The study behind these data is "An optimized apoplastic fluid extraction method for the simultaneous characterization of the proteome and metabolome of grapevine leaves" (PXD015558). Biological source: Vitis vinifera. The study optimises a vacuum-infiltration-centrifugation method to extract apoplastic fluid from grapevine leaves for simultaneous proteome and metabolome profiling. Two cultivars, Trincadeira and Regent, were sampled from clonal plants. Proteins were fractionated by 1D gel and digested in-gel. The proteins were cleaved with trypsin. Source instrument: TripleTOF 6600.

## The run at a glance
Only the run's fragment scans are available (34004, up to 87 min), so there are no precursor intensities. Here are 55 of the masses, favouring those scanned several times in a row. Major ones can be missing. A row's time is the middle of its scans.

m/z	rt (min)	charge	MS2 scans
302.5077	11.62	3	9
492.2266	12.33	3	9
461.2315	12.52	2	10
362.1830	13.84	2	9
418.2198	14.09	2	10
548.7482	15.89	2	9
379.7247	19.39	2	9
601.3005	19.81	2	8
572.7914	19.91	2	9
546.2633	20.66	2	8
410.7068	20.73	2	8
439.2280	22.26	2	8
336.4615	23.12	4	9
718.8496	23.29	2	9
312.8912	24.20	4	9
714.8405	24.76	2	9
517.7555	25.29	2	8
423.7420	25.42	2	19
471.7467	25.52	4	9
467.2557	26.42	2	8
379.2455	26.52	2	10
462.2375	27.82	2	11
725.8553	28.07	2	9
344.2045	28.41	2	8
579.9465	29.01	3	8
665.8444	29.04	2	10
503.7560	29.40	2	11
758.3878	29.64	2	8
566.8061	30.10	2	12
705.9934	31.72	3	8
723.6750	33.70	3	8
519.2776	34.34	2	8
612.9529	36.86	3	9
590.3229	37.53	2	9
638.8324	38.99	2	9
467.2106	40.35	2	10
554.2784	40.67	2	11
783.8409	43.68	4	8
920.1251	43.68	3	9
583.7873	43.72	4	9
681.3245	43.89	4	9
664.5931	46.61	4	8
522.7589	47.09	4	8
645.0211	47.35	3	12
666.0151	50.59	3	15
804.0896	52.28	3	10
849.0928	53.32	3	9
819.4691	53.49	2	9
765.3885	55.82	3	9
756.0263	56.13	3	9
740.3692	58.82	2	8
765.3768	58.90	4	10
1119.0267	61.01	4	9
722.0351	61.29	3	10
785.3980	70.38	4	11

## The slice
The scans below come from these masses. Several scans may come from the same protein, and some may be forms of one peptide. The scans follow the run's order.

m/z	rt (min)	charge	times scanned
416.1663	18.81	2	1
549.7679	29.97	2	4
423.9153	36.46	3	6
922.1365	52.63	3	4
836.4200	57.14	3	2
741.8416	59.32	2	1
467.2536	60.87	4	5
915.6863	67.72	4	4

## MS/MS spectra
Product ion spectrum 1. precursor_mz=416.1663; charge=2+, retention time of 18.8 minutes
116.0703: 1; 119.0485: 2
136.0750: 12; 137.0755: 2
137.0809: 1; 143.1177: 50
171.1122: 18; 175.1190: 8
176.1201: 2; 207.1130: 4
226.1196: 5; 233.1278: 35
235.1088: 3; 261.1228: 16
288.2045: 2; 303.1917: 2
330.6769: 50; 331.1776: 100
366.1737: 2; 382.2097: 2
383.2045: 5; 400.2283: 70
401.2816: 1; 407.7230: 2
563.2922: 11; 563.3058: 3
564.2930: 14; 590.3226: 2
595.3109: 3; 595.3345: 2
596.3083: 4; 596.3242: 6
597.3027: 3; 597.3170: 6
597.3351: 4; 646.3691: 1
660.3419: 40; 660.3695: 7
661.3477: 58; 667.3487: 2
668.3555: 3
Plausible peptides: unknown

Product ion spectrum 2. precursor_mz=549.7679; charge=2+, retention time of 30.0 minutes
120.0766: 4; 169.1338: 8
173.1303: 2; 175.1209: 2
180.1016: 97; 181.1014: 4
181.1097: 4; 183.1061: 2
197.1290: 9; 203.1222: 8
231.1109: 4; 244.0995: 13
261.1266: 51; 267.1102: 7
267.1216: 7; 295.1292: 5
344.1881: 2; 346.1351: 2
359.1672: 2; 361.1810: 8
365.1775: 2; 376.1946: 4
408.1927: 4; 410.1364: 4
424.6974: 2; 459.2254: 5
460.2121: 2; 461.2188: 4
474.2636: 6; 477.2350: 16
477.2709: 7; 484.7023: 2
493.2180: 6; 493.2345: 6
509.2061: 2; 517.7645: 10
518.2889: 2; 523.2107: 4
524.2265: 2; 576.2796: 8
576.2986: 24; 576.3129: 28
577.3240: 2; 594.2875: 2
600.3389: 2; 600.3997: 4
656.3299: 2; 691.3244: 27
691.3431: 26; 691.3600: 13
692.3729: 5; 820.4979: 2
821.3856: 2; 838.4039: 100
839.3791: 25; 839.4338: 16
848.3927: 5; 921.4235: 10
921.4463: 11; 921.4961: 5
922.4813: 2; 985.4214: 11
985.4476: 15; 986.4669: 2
Plausible peptides:
* IM[+15.9949]FDVTNSR (confidence 99%)
Source protein: Aspartyl protease AED3 (AED3_3, A0A438F7U8)
Matched peaks:
120.0766: 4 [?]; 169.1338: 8 [?]
173.1303: 2 [?]; 175.1209: 2 [y1]
180.1016: 97 [?]; 181.1014: 4 [?]
181.1097: 4 [?]; 183.1061: 2 [?]
197.1290: 9 [b2-CH4SO]; 203.1222: 8 [?]
231.1109: 4 [?]; 244.0995: 13 [?]
261.1266: 51 [b2]; 267.1102: 7 [?]
267.1216: 7 [?]; 295.1292: 5 [?]
344.1881: 2 [?]; 346.1351: 2 [?]
359.1672: 2 [y3-NH3]; 361.1810: 8 [?]
365.1775: 2 [?]; 376.1946: 4 [y3]
408.1927: 4 [b3]; 410.1364: 4 [int. M[+15.9949]FD]
424.6974: 2 [?]; 459.2254: 5 [y4-H2O]
460.2121: 2 [y4-NH3]; 461.2188: 4 [y8-CH4SO 2+]
474.2636: 6 [?]; 477.2350: 16 [y4]
477.2709: 7 [?]; 484.7023: 2 [y8-NH3 2+]
493.2180: 6 [y8 2+]; 493.2345: 6 [?]
509.2061: 2 [int. M[+15.9949]FDV]; 517.7645: 10 [prec-CH4SO 2+]
518.2889: 2 [?]; 523.2107: 4 [b4]
524.2265: 2 [?]; 576.2796: 8 [?]
576.2986: 24 [?]; 576.3129: 28 [y5]
577.3240: 2 [y5 M+1]; 594.2875: 2 [?]
600.3389: 2 [?]; 600.3997: 4 [?]
656.3299: 2 [?]; 691.3244: 27 [?]
691.3431: 26 [y6]; 691.3600: 13 [?]
692.3729: 5 [?]; 820.4979: 2 [?]
821.3856: 2 [y7-NH3]; 838.4039: 100 [y7]
839.3791: 25 [?]; 839.4338: 16 [?]
848.3927: 5 [?]; 921.4235: 10 [?]
921.4463: 11 [y8-CH4SO]; 921.4961: 5 [?]
922.4813: 2 [?]; 985.4214: 11 [?]
985.4476: 15 [y8]; 986.4669: 2 [y8 M+1]

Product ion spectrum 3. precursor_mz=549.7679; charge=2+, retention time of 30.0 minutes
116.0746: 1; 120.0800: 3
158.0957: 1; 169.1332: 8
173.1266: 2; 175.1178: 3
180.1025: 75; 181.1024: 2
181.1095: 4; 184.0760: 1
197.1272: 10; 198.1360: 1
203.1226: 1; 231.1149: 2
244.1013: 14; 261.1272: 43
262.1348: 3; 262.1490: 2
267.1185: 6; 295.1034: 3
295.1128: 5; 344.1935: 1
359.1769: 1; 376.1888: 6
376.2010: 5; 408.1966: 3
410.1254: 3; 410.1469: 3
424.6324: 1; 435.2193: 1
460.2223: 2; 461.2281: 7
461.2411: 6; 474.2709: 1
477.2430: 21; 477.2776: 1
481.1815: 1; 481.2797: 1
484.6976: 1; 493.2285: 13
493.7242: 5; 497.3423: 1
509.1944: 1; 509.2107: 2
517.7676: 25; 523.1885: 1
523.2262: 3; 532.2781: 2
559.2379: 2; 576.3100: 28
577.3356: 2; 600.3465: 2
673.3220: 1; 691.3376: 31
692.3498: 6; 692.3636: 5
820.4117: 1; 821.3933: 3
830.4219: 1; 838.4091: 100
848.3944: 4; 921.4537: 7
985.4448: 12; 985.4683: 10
The same precursor as scan 2 and at about the same time. The peaks in common include that scan's y1, y3, y4, y5, y6, y7, y8 and y8 2+.
Plausible peptides:
* IM[+15.9949]FDVTNSR (confidence 99%)
Source protein: Aspartyl protease AED3 (AED3_3, A0A438F7U8)
Matched peaks:
116.0746: 1 [?]; 120.0800: 3 [imm. F]
158.0957: 1 [y1-NH3]; 169.1332: 8 [?]
173.1266: 2 [?]; 175.1178: 3 [y1]
180.1025: 75 [?]; 181.1024: 2 [?]
181.1095: 4 [?]; 184.0760: 1 [?]
197.1272: 10 [b2-CH4SO]; 198.1360: 1 [?]
203.1226: 1 [?]; 231.1149: 2 [?]
244.1013: 14 [?]; 261.1272: 43 [b2]
262.1348: 3 [b2 M+1]; 262.1490: 2 [y2]
267.1185: 6 [int. M[+15.9949]F-CO]; 295.1034: 3 [?]
295.1128: 5 [int. M[+15.9949]F]; 344.1935: 1 [b3-CH4SO]
359.1769: 1 [?]; 376.1888: 6 [y3]
376.2010: 5 [?]; 408.1966: 3 [b3]
410.1254: 3 [?]; 410.1469: 3 [?]
424.6324: 1 [?]; 435.2193: 1 [?]
460.2223: 2 [y4-NH3]; 461.2281: 7 [y8-CH4SO 2+]
461.2411: 6 [?]; 474.2709: 1 [?]
477.2430: 21 [y4]; 477.2776: 1 [?]
481.1815: 1 [?]; 481.2797: 1 [?]
484.6976: 1 [?]; 493.2285: 13 [y8 2+]
493.7242: 5 [y8 2+ M+1]; 497.3423: 1 [?]
509.1944: 1 [?]; 509.2107: 2 [int. M[+15.9949]FDV]
517.7676: 25 [prec-CH4SO 2+]; 523.1885: 1 [?]
523.2262: 3 [b4]; 532.2781: 2 [?]
559.2379: 2 [?]; 576.3100: 28 [y5]
577.3356: 2 [?]; 600.3465: 2 [?]
673.3220: 1 [y6-H2O]; 691.3376: 31 [y6]
692.3498: 6 [y6 M+1]; 692.3636: 5 [?]
820.4117: 1 [?]; 821.3933: 3 [?]
830.4219: 1 [?]; 838.4091: 100 [y7]
848.3944: 4 [?]; 921.4537: 7 [y8-CH4SO]
985.4448: 12 [y8]; 985.4683: 10 [?]

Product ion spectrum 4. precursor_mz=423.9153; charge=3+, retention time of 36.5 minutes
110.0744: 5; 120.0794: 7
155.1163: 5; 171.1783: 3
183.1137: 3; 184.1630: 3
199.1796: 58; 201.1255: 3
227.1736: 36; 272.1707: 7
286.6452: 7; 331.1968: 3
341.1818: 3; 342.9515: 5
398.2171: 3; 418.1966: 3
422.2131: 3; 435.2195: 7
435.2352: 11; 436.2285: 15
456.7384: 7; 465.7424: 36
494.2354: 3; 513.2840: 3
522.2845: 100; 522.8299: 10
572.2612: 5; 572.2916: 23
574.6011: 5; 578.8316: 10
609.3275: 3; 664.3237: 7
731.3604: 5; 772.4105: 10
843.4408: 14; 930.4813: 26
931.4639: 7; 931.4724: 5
Plausible peptides:
* LLISASIHYPR (confidence 99%)
Source protein: Beta-galactosidase (VIT_07s0031g02480, D7SWF1)
Matched peaks:
110.0744: 5 [?]; 120.0794: 7 [?]
155.1163: 5 [?]; 171.1783: 3 [?]
183.1137: 3 [int. IS-H2O]; 184.1630: 3 [?]
199.1796: 58 [a2]; 201.1255: 3 [int. IS]
227.1736: 36 [b2]; 272.1707: 7 [y2]
286.6452: 7 [y4 2+]; 331.1968: 3 [?]
341.1818: 3 [?]; 342.9515: 5 [?]
398.2171: 3 [?]; 418.1966: 3 [y3-NH3]
422.2131: 3 [?]; 435.2195: 7 [?]
435.2352: 11 [y3]; 436.2285: 15 [?]
456.7384: 7 [y8-H2O 2+]; 465.7424: 36 [y8 2+]
494.2354: 3 [?]; 513.2840: 3 [y9-H2O 2+]
522.2845: 100 [y9 2+]; 522.8299: 10 [?]
572.2612: 5 [?]; 572.2916: 23 [y4]
574.6011: 5 [?]; 578.8316: 10 [y10 2+]
609.3275: 3 [?]; 664.3237: 7 [?]
731.3604: 5 [?]; 772.4105: 10 [y6]
843.4408: 14 [y7]; 930.4813: 26 [y8]
931.4639: 7 [?]; 931.4724: 5 [y8 M+1]

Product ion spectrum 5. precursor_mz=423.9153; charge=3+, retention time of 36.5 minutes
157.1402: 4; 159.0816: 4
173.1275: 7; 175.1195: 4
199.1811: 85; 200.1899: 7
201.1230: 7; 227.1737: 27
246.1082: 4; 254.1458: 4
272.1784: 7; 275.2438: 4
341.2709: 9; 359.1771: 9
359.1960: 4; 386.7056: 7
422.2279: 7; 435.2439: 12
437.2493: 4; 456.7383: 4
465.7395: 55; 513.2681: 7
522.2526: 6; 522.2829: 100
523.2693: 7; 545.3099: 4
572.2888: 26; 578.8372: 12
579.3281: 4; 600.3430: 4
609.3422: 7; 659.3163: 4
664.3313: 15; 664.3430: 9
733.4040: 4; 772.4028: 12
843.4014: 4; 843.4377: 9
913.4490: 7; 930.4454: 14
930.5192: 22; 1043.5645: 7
Same precursor as scan 4 and at about the same time. The peaks in common include that scan's y2, y3, y4, y6, y7, y8 2+, y9 2+ and y10 2+.
Plausible peptides:
* LLISASIHYPR (confidence 99%)
Source protein: Beta-galactosidase (VIT_07s0031g02480, D7SWF1)
Matched peaks:
157.1402: 4 [?]; 159.0816: 4 [?]
173.1275: 7 [int. IS-CO]; 175.1195: 4 [y1]
199.1811: 85 [a2]; 200.1899: 7 [?]
201.1230: 7 [int. IS]; 227.1737: 27 [b2]
246.1082: 4 [int. SAS]; 254.1458: 4 [?]
272.1784: 7 [y2]; 275.2438: 4 [?]
341.2709: 9 [?]; 359.1771: 9 [?]
359.1960: 4 [int. ISAS]; 386.7056: 7 [y6 2+]
422.2279: 7 [y7 2+]; 435.2439: 12 [y3]
437.2493: 4 [?]; 456.7383: 4 [y8-H2O 2+]
465.7395: 55 [y8 2+]; 513.2681: 7 [y9-H2O 2+]
522.2526: 6 [?]; 522.2829: 100 [y9 2+]
523.2693: 7 [?]; 545.3099: 4 [?]
572.2888: 26 [y4]; 578.8372: 12 [y10 2+]
579.3281: 4 [?]; 600.3430: 4 [?]
609.3422: 7 [?]; 659.3163: 4 [?]
664.3313: 15 [?]; 664.3430: 9 [?]
733.4040: 4 [?]; 772.4028: 12 [y6]
843.4014: 4 [?]; 843.4377: 9 [y7]
913.4490: 7 [y8-NH3]; 930.4454: 14 [y8]
930.5192: 22 [?]; 1043.5645: 7 [y9]

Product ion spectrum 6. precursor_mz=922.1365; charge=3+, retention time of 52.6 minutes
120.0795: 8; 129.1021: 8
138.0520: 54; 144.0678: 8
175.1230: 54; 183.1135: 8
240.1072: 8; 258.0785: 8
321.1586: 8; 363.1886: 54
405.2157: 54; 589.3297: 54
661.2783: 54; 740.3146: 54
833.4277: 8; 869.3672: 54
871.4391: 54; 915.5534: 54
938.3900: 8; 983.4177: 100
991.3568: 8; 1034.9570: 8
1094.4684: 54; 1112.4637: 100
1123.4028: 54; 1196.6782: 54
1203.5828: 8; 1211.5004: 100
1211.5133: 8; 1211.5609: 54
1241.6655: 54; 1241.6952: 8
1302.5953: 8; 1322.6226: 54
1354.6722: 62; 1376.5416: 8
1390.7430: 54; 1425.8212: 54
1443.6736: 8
Plausible peptides:
* EKLFASQGGPIILAQVENEYGDTER (confidence 90%)
Source protein: Beta-galactosidase (VIT_07s0031g02480, D7SWF1)
Matched peaks:
120.0795: 8 [imm. F]; 129.1021: 8 [?]
138.0520: 54 [?]; 144.0678: 8 [y2-NH3 2+]
175.1230: 54 [y1]; 183.1135: 8 [?]
240.1072: 8 [?]; 258.0785: 8 [?]
321.1586: 8 [?]; 363.1886: 54 [?]
405.2157: 54 [y3]; 589.3297: 54 [b5]
661.2783: 54 [y11-H2O 2+]; 740.3146: 54 [y6]
833.4277: 8 [?]; 869.3672: 54 [y7]
871.4391: 54 [?]; 915.5534: 54 [?]
938.3900: 8 [?]; 983.4177: 100 [y8]
991.3568: 8 [?]; 1034.9570: 8 [?]
1094.4684: 54 [y9-H2O]; 1112.4637: 100 [y9]
1123.4028: 54 [?]; 1196.6782: 54 [?]
1203.5828: 8 [?]; 1211.5004: 100 [?]
1211.5133: 8 [y10]; 1211.5609: 54 [?]
1241.6655: 54 [?]; 1241.6952: 8 [b12]
1302.5953: 8 [?]; 1322.6226: 54 [?]
1354.6722: 62 [?]; 1376.5416: 8 [?]
1390.7430: 54 [?]; 1425.8212: 54 [b14]
1443.6736: 8 [?]

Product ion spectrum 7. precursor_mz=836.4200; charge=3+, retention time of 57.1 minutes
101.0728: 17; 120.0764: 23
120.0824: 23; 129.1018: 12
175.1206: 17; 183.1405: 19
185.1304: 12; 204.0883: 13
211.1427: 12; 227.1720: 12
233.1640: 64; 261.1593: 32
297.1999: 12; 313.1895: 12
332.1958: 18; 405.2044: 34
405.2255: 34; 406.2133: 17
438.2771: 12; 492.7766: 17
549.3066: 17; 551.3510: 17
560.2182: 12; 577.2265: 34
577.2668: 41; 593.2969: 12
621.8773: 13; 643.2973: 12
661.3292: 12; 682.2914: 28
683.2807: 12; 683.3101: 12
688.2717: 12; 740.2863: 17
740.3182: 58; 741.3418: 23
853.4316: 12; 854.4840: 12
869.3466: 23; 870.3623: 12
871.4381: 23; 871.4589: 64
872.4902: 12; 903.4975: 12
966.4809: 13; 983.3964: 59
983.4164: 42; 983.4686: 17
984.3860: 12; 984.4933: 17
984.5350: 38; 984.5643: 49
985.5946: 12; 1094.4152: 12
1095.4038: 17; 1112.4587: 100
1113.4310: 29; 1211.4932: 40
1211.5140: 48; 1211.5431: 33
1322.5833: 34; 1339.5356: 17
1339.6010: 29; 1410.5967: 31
Compared with scan 6, the neutral mass is about 257.15 Da lighter. Shared peaks include scan 6's y1, y6, y8, y9 and y10. Moved by the same mass: scan 6's b12 to 984.56 (b10 here).
Plausible peptides:
* LFASQGGPIILAQVENEYGDTER (confidence 99%)
Source protein: Beta-galactosidase (VIT_07s0031g02480, D7SWF1)
Matched peaks:
101.0728: 17 [imm. Q]; 120.0764: 23 [?]
120.0824: 23 [imm. F]; 129.1018: 12 [?]
175.1206: 17 [y1]; 183.1405: 19 [?]
185.1304: 12 [int. LA]; 204.0883: 13 [?]
211.1427: 12 [int. PI]; 227.1720: 12 [int. II]
233.1640: 64 [a2]; 261.1593: 32 [b2]
297.1999: 12 [?]; 313.1895: 12 [int. LAQ]
332.1958: 18 [b3]; 405.2044: 34 [y3]
405.2255: 34 [?]; 406.2133: 17 [y3 M+1]
438.2771: 12 [?]; 492.7766: 17 [?]
549.3066: 17 [?]; 551.3510: 17 [?]
560.2182: 12 [y5-NH3]; 577.2265: 34 [?]
577.2668: 41 [y5]; 593.2969: 12 [?]
621.8773: 13 [?]; 643.2973: 12 [b7-H2O]
661.3292: 12 [b7]; 682.2914: 28 [?]
683.2807: 12 [?]; 683.3101: 12 [?]
688.2717: 12 [?]; 740.2863: 17 [?]
740.3182: 58 [y6]; 741.3418: 23 [b8-NH3]
853.4316: 12 [b9-H2O]; 854.4840: 12 [?]
869.3466: 23 [y7]; 870.3623: 12 [y7 M+1]
871.4381: 23 [?]; 871.4589: 64 [b9]
872.4902: 12 [?]; 903.4975: 12 [?]
966.4809: 13 [?]; 983.3964: 59 [?]
983.4164: 42 [y8]; 983.4686: 17 [?]
984.3860: 12 [?]; 984.4933: 17 [?]
984.5350: 38 [?]; 984.5643: 49 [b10]
985.5946: 12 [?]; 1094.4152: 12 [y9-H2O]
1095.4038: 17 [y9-NH3]; 1112.4587: 100 [y9]
1113.4310: 29 [?]; 1211.4932: 40 [?]
1211.5140: 48 [y10]; 1211.5431: 33 [?]
1322.5833: 34 [y11-NH3]; 1339.5356: 17 [?]
1339.6010: 29 [y11]; 1410.5967: 31 [y12]

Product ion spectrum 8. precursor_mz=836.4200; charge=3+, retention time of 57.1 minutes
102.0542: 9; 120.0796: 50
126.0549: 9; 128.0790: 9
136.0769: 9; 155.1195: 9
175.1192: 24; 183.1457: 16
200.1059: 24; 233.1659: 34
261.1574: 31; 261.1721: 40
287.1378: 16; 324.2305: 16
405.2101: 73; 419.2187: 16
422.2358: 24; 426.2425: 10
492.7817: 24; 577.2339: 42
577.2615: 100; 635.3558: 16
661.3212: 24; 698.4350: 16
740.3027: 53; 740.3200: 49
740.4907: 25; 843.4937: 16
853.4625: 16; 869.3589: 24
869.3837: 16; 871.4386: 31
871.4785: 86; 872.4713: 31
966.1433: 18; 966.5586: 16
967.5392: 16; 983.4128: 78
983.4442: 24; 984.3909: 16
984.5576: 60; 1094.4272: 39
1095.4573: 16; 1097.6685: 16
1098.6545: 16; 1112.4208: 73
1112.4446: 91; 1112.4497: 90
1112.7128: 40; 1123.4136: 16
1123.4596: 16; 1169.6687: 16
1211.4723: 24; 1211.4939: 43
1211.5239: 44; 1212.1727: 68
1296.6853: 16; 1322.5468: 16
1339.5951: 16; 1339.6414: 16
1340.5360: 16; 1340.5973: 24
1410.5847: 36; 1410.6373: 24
The same precursor as scan 7 and at about the same time. The peaks in common include scan 7's y3, y5, y6, y7, y8, y9, y10 and y11.
Plausible peptides:
* LFASQGGPIILAQVENEYGDTER (confidence 99%)
Source protein: Beta-galactosidase (VIT_07s0031g02480, D7SWF1)
Matched peaks:
102.0542: 9 [imm. E]; 120.0796: 50 [imm. F]
126.0549: 9 [?]; 128.0790: 9 [?]
136.0769: 9 [imm. Y]; 155.1195: 9 [?]
175.1192: 24 [y1]; 183.1457: 16 [?]
200.1059: 24 [int. AQ]; 233.1659: 34 [a2]
261.1574: 31 [b2]; 261.1721: 40 [?]
287.1378: 16 [y2-NH3]; 324.2305: 16 [int. PII]
405.2101: 73 [y3]; 419.2187: 16 [b4]
422.2358: 24 [?]; 426.2425: 10 [?]
492.7817: 24 [?]; 577.2339: 42 [?]
577.2615: 100 [y5]; 635.3558: 16 [?]
661.3212: 24 [b7]; 698.4350: 16 [?]
740.3027: 53 [?]; 740.3200: 49 [y6]
740.4907: 25 [?]; 843.4937: 16 [?]
853.4625: 16 [b9-H2O]; 869.3589: 24 [y7]
869.3837: 16 [?]; 871.4386: 31 [?]
871.4785: 86 [b9]; 872.4713: 31 [b9 M+1]
966.1433: 18 [?]; 966.5586: 16 [b10-H2O]
967.5392: 16 [b10-NH3]; 983.4128: 78 [y8]
983.4442: 24 [?]; 984.3909: 16 [?]
984.5576: 60 [b10]; 1094.4272: 39 [y9-H2O]
1095.4573: 16 [y9-NH3]; 1097.6685: 16 [b11]
1098.6545: 16 [b11 M+1]; 1112.4208: 73 [?]
1112.4446: 91 [?]; 1112.4497: 90 [y9]
1112.7128: 40 [?]; 1123.4136: 16 [?]
1123.4596: 16 [?]; 1169.6687: 16 [?]
1211.4723: 24 [?]; 1211.4939: 43 [?]
1211.5239: 44 [y10]; 1212.1727: 68 [?]
1296.6853: 16 [b13]; 1322.5468: 16 [y11-NH3]
1339.5951: 16 [y11]; 1339.6414: 16 [?]
1340.5360: 16 [?]; 1340.5973: 24 [y11 M+1]
1410.5847: 36 [?]; 1410.6373: 24 [y12]

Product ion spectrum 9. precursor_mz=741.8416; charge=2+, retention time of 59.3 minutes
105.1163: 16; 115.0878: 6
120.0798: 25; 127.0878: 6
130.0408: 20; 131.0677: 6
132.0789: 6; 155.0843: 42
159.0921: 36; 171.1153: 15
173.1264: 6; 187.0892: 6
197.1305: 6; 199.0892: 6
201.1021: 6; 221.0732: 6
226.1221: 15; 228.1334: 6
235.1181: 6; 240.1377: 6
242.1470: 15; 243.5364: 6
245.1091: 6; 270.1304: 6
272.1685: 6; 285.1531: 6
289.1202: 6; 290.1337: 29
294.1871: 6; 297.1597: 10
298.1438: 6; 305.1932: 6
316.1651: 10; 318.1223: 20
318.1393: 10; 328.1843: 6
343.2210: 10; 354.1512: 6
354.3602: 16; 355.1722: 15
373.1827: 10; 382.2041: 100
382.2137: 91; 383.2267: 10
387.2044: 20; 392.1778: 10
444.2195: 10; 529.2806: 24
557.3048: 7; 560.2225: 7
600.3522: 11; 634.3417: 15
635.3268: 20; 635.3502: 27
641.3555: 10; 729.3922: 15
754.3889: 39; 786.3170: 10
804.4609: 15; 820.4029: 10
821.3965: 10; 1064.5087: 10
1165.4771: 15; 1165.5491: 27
Plausible peptides:
* MWTENWPGWFK at M+1 (confidence 50%)
* MWTEN[+0.9840]WPGWFK (confidence 25%)
* other (confidence 25%)
Deamidation and a 13C precursor both add about 1 Da.
Source protein: Beta-galactosidase (VIT_07s0031g02480, D7SWF1), if the peptide is right
Matched peaks, assuming the first:
105.1163: 16 [?]; 115.0878: 6 [?]
120.0798: 25 [imm. F]; 127.0878: 6 [?]
130.0408: 20 [?]; 131.0677: 6 [?]
132.0789: 6 [?]; 155.0843: 42 [?]
159.0921: 36 [imm. W]; 171.1153: 15 [?]
173.1264: 6 [?]; 187.0892: 6 [?]
197.1305: 6 [?]; 199.0892: 6 [?]
201.1021: 6 [?]; 221.0732: 6 [?]
226.1221: 15 [?]; 228.1334: 6 [?]
235.1181: 6 [?]; 240.1377: 6 [?]
242.1470: 15 [?]; 243.5364: 6 [?]
245.1091: 6 [?]; 270.1304: 6 [?]
272.1685: 6 [?]; 285.1531: 6 [?]
289.1202: 6 [?]; 290.1337: 29 [a2]
294.1871: 6 [y2]; 297.1597: 10 [?]
298.1438: 6 [?]; 305.1932: 6 [?]
316.1651: 10 [?]; 318.1223: 20 [b2]
318.1393: 10 [?]; 328.1843: 6 [?]
343.2210: 10 [?]; 354.1512: 6 [?]
354.3602: 16 [?]; 355.1722: 15 [?]
373.1827: 10 [?]; 382.2041: 100 [?]
382.2137: 91 [?]; 383.2267: 10 [?]
387.2044: 20 [?]; 392.1778: 10 [?]
444.2195: 10 [?]; 529.2806: 24 [?]
557.3048: 7 [?]; 560.2225: 7 [?]
600.3522: 11 [?]; 634.3417: 15 [y5]
635.3268: 20 [?]; 635.3502: 27 [y5 M+1]
641.3555: 10 [?]; 729.3922: 15 [?]
754.3889: 39 [?]; 786.3170: 10 [?]
804.4609: 15 [?]; 820.4029: 10 [y6]
821.3965: 10 [y6 M+1]; 1064.5087: 10 [?]
1165.4771: 15 [?]; 1165.5491: 27 [?]

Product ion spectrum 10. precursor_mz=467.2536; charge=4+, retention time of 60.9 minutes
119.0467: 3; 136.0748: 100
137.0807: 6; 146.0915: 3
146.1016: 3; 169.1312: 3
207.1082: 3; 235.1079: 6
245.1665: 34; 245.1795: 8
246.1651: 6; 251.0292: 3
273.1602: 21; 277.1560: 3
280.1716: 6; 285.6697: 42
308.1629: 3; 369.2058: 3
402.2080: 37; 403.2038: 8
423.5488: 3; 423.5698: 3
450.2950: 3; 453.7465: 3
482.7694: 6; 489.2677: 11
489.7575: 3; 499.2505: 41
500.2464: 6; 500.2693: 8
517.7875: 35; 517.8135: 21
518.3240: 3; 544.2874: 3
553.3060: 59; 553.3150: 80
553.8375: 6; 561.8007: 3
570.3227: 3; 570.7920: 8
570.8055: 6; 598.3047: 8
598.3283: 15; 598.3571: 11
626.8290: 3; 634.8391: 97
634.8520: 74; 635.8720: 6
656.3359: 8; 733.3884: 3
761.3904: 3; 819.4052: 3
Plausible peptides:
* [+26.0157]-FVEPVYAAIRDEFRK (confidence 85%)
* other (confidence 15%)
Source protein: Aspartyl protease AED3 (AED3_3, A0A438F7U8)
Matched peaks:
119.0467: 3 [?]; 136.0748: 100 [imm. Y]
137.0807: 6 [imm. Y M+1]; 146.0915: 3 [a1]
146.1016: 3 [?]; 169.1312: 3 [?]
207.1082: 3 [?]; 235.1079: 6 [int. YA]
245.1665: 34 [a2]; 245.1795: 8 [?]
246.1651: 6 [a2 M+1]; 251.0292: 3 [?]
273.1602: 21 [b2]; 277.1560: 3 [?]
280.1716: 6 [?]; 285.6697: 42 [?]
308.1629: 3 [?]; 369.2058: 3 [y9 3+]
402.2080: 37 [b3]; 403.2038: 8 [?]
423.5488: 3 [?]; 423.5698: 3 [y10 3+]
450.2950: 3 [y3]; 453.7465: 3 [?]
482.7694: 6 [?]; 489.2677: 11 [?]
489.7575: 3 [?]; 499.2505: 41 [b4]
500.2464: 6 [b4 M+1]; 500.2693: 8 [?]
517.7875: 35 [y8 2+]; 517.8135: 21 [?]
518.3240: 3 [?]; 544.2874: 3 [y9-H2O 2+]
553.3060: 59 [y9 2+]; 553.3150: 80 [?]
553.8375: 6 [?]; 561.8007: 3 [?]
570.3227: 3 [a5]; 570.7920: 8 [?]
570.8055: 6 [?]; 598.3047: 8 [?]
598.3283: 15 [b5]; 598.3571: 11 [?]
626.8290: 3 [?]; 634.8391: 97 [y10 2+]
634.8520: 74 [?]; 635.8720: 6 [?]
656.3359: 8 [?]; 733.3884: 3 [a6]
761.3904: 3 [b6]; 819.4052: 3 [?]

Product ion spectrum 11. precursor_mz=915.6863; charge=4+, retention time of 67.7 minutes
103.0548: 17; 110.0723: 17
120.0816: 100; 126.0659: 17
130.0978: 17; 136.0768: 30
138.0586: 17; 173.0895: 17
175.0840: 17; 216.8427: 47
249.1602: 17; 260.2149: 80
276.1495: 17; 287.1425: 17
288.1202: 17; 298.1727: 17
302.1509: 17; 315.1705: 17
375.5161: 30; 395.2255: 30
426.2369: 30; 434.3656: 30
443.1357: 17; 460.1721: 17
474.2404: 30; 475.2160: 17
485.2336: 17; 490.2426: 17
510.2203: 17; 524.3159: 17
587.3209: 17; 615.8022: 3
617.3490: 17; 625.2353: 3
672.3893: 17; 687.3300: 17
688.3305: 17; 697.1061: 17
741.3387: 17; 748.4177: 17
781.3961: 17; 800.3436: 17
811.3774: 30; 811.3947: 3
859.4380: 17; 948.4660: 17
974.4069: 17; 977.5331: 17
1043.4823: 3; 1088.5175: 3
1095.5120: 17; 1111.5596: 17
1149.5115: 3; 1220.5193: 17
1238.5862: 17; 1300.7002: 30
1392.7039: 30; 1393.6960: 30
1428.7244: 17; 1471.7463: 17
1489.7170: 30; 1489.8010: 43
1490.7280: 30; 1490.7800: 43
Plausible peptides:
* GPFATIGAFDTC[+57.0215]FAATNEDIAPPVTFHFTGMDLK (confidence 80%)
* other (confidence 20%)
Source protein: Aspartyl protease AED3 (AED3_3, A0A438F7U8), if the peptide is right
Matched peaks:
103.0548: 17 [?]; 110.0723: 17 [imm. H]
120.0816: 100 [imm. F]; 126.0659: 17 [?]
130.0978: 17 [?]; 136.0768: 30 [?]
138.0586: 17 [?]; 173.0895: 17 [?]
175.0840: 17 [?]; 216.8427: 47 [?]
249.1602: 17 [?]; 260.2149: 80 [?]
276.1495: 17 [?]; 287.1425: 17 [?]
288.1202: 17 [?]; 298.1727: 17 [int. PVT]
302.1509: 17 [b3]; 315.1705: 17 [?]
375.5161: 30 [?]; 395.2255: 30 [int. PPVT]
426.2369: 30 [?]; 434.3656: 30 [?]
443.1357: 17 [?]; 460.1721: 17 [int. TNED]
474.2404: 30 [b5]; 475.2160: 17 [?]
485.2336: 17 [?]; 490.2426: 17 [?]
510.2203: 17 [?]; 524.3159: 17 [?]
587.3209: 17 [b6]; 615.8022: 3 [?]
617.3490: 17 [?]; 625.2353: 3 [?]
672.3893: 17 [?]; 687.3300: 17 [?]
688.3305: 17 [y12-NH3 2+]; 697.1061: 17 [?]
741.3387: 17 [?]; 748.4177: 17 [?]
781.3961: 17 [?]; 800.3436: 17 [?]
811.3774: 30 [?]; 811.3947: 3 [y7]
859.4380: 17 [?]; 948.4660: 17 [y8]
974.4069: 17 [?]; 977.5331: 17 [?]
1043.4823: 3 [?]; 1088.5175: 3 [?]
1095.5120: 17 [y9]; 1111.5596: 17 [?]
1149.5115: 3 [?]; 1220.5193: 17 [b12-H2O]
1238.5862: 17 [b12]; 1300.7002: 30 [?]
1392.7039: 30 [y12]; 1393.6960: 30 [y12 M+1]
1428.7244: 17 [?]; 1471.7463: 17 [y13-H2O]
1489.7170: 30 [y13]; 1489.8010: 43 [?]
1490.7280: 30 [y13 M+1]; 1490.7800: 43 [?]

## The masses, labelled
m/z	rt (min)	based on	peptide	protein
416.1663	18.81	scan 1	not assigned	-
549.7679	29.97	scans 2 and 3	IM[+15.9949]FDVTNSR	Aspartyl protease AED3 (A0A438F7U8)
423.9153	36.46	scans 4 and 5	LLISASIHYPR	Beta-galactosidase (D7SWF1)
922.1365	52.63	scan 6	EKLFASQGGPIILAQVENEYGDTER	Beta-galactosidase (D7SWF1)
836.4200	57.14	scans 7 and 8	LFASQGGPIILAQVENEYGDTER	Beta-galactosidase (D7SWF1)
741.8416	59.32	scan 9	MWTENWPGWFK at M+1 (only a guess)	Beta-galactosidase (D7SWF1), if the peptide is right
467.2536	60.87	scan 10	[+26.0157]-FVEPVYAAIRDEFRK	Aspartyl protease AED3 (A0A438F7U8)
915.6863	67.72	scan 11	GPFATIGAFDTC[+57.0215]FAATNEDIAPPVTFHFTGMDLK (uncertain)	Aspartyl protease AED3 (A0A438F7U8), if the peptide is right

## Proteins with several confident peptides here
- Scans 2, 3 and 10: 2 peptides of Aspartyl protease AED3 (AED3_3, A0A438F7U8). These scans cover residues 355-369 and 450-458 of its 467 residues. Scan 11 may belong here too.
- Scans 4, 5, 6, 7 and 8: 3 peptides of Beta-galactosidase (VIT_07s0031g02480, D7SWF1). These scans cover residues 38-48 and 161-185 of its 847 residues. Scan 9 may belong here too.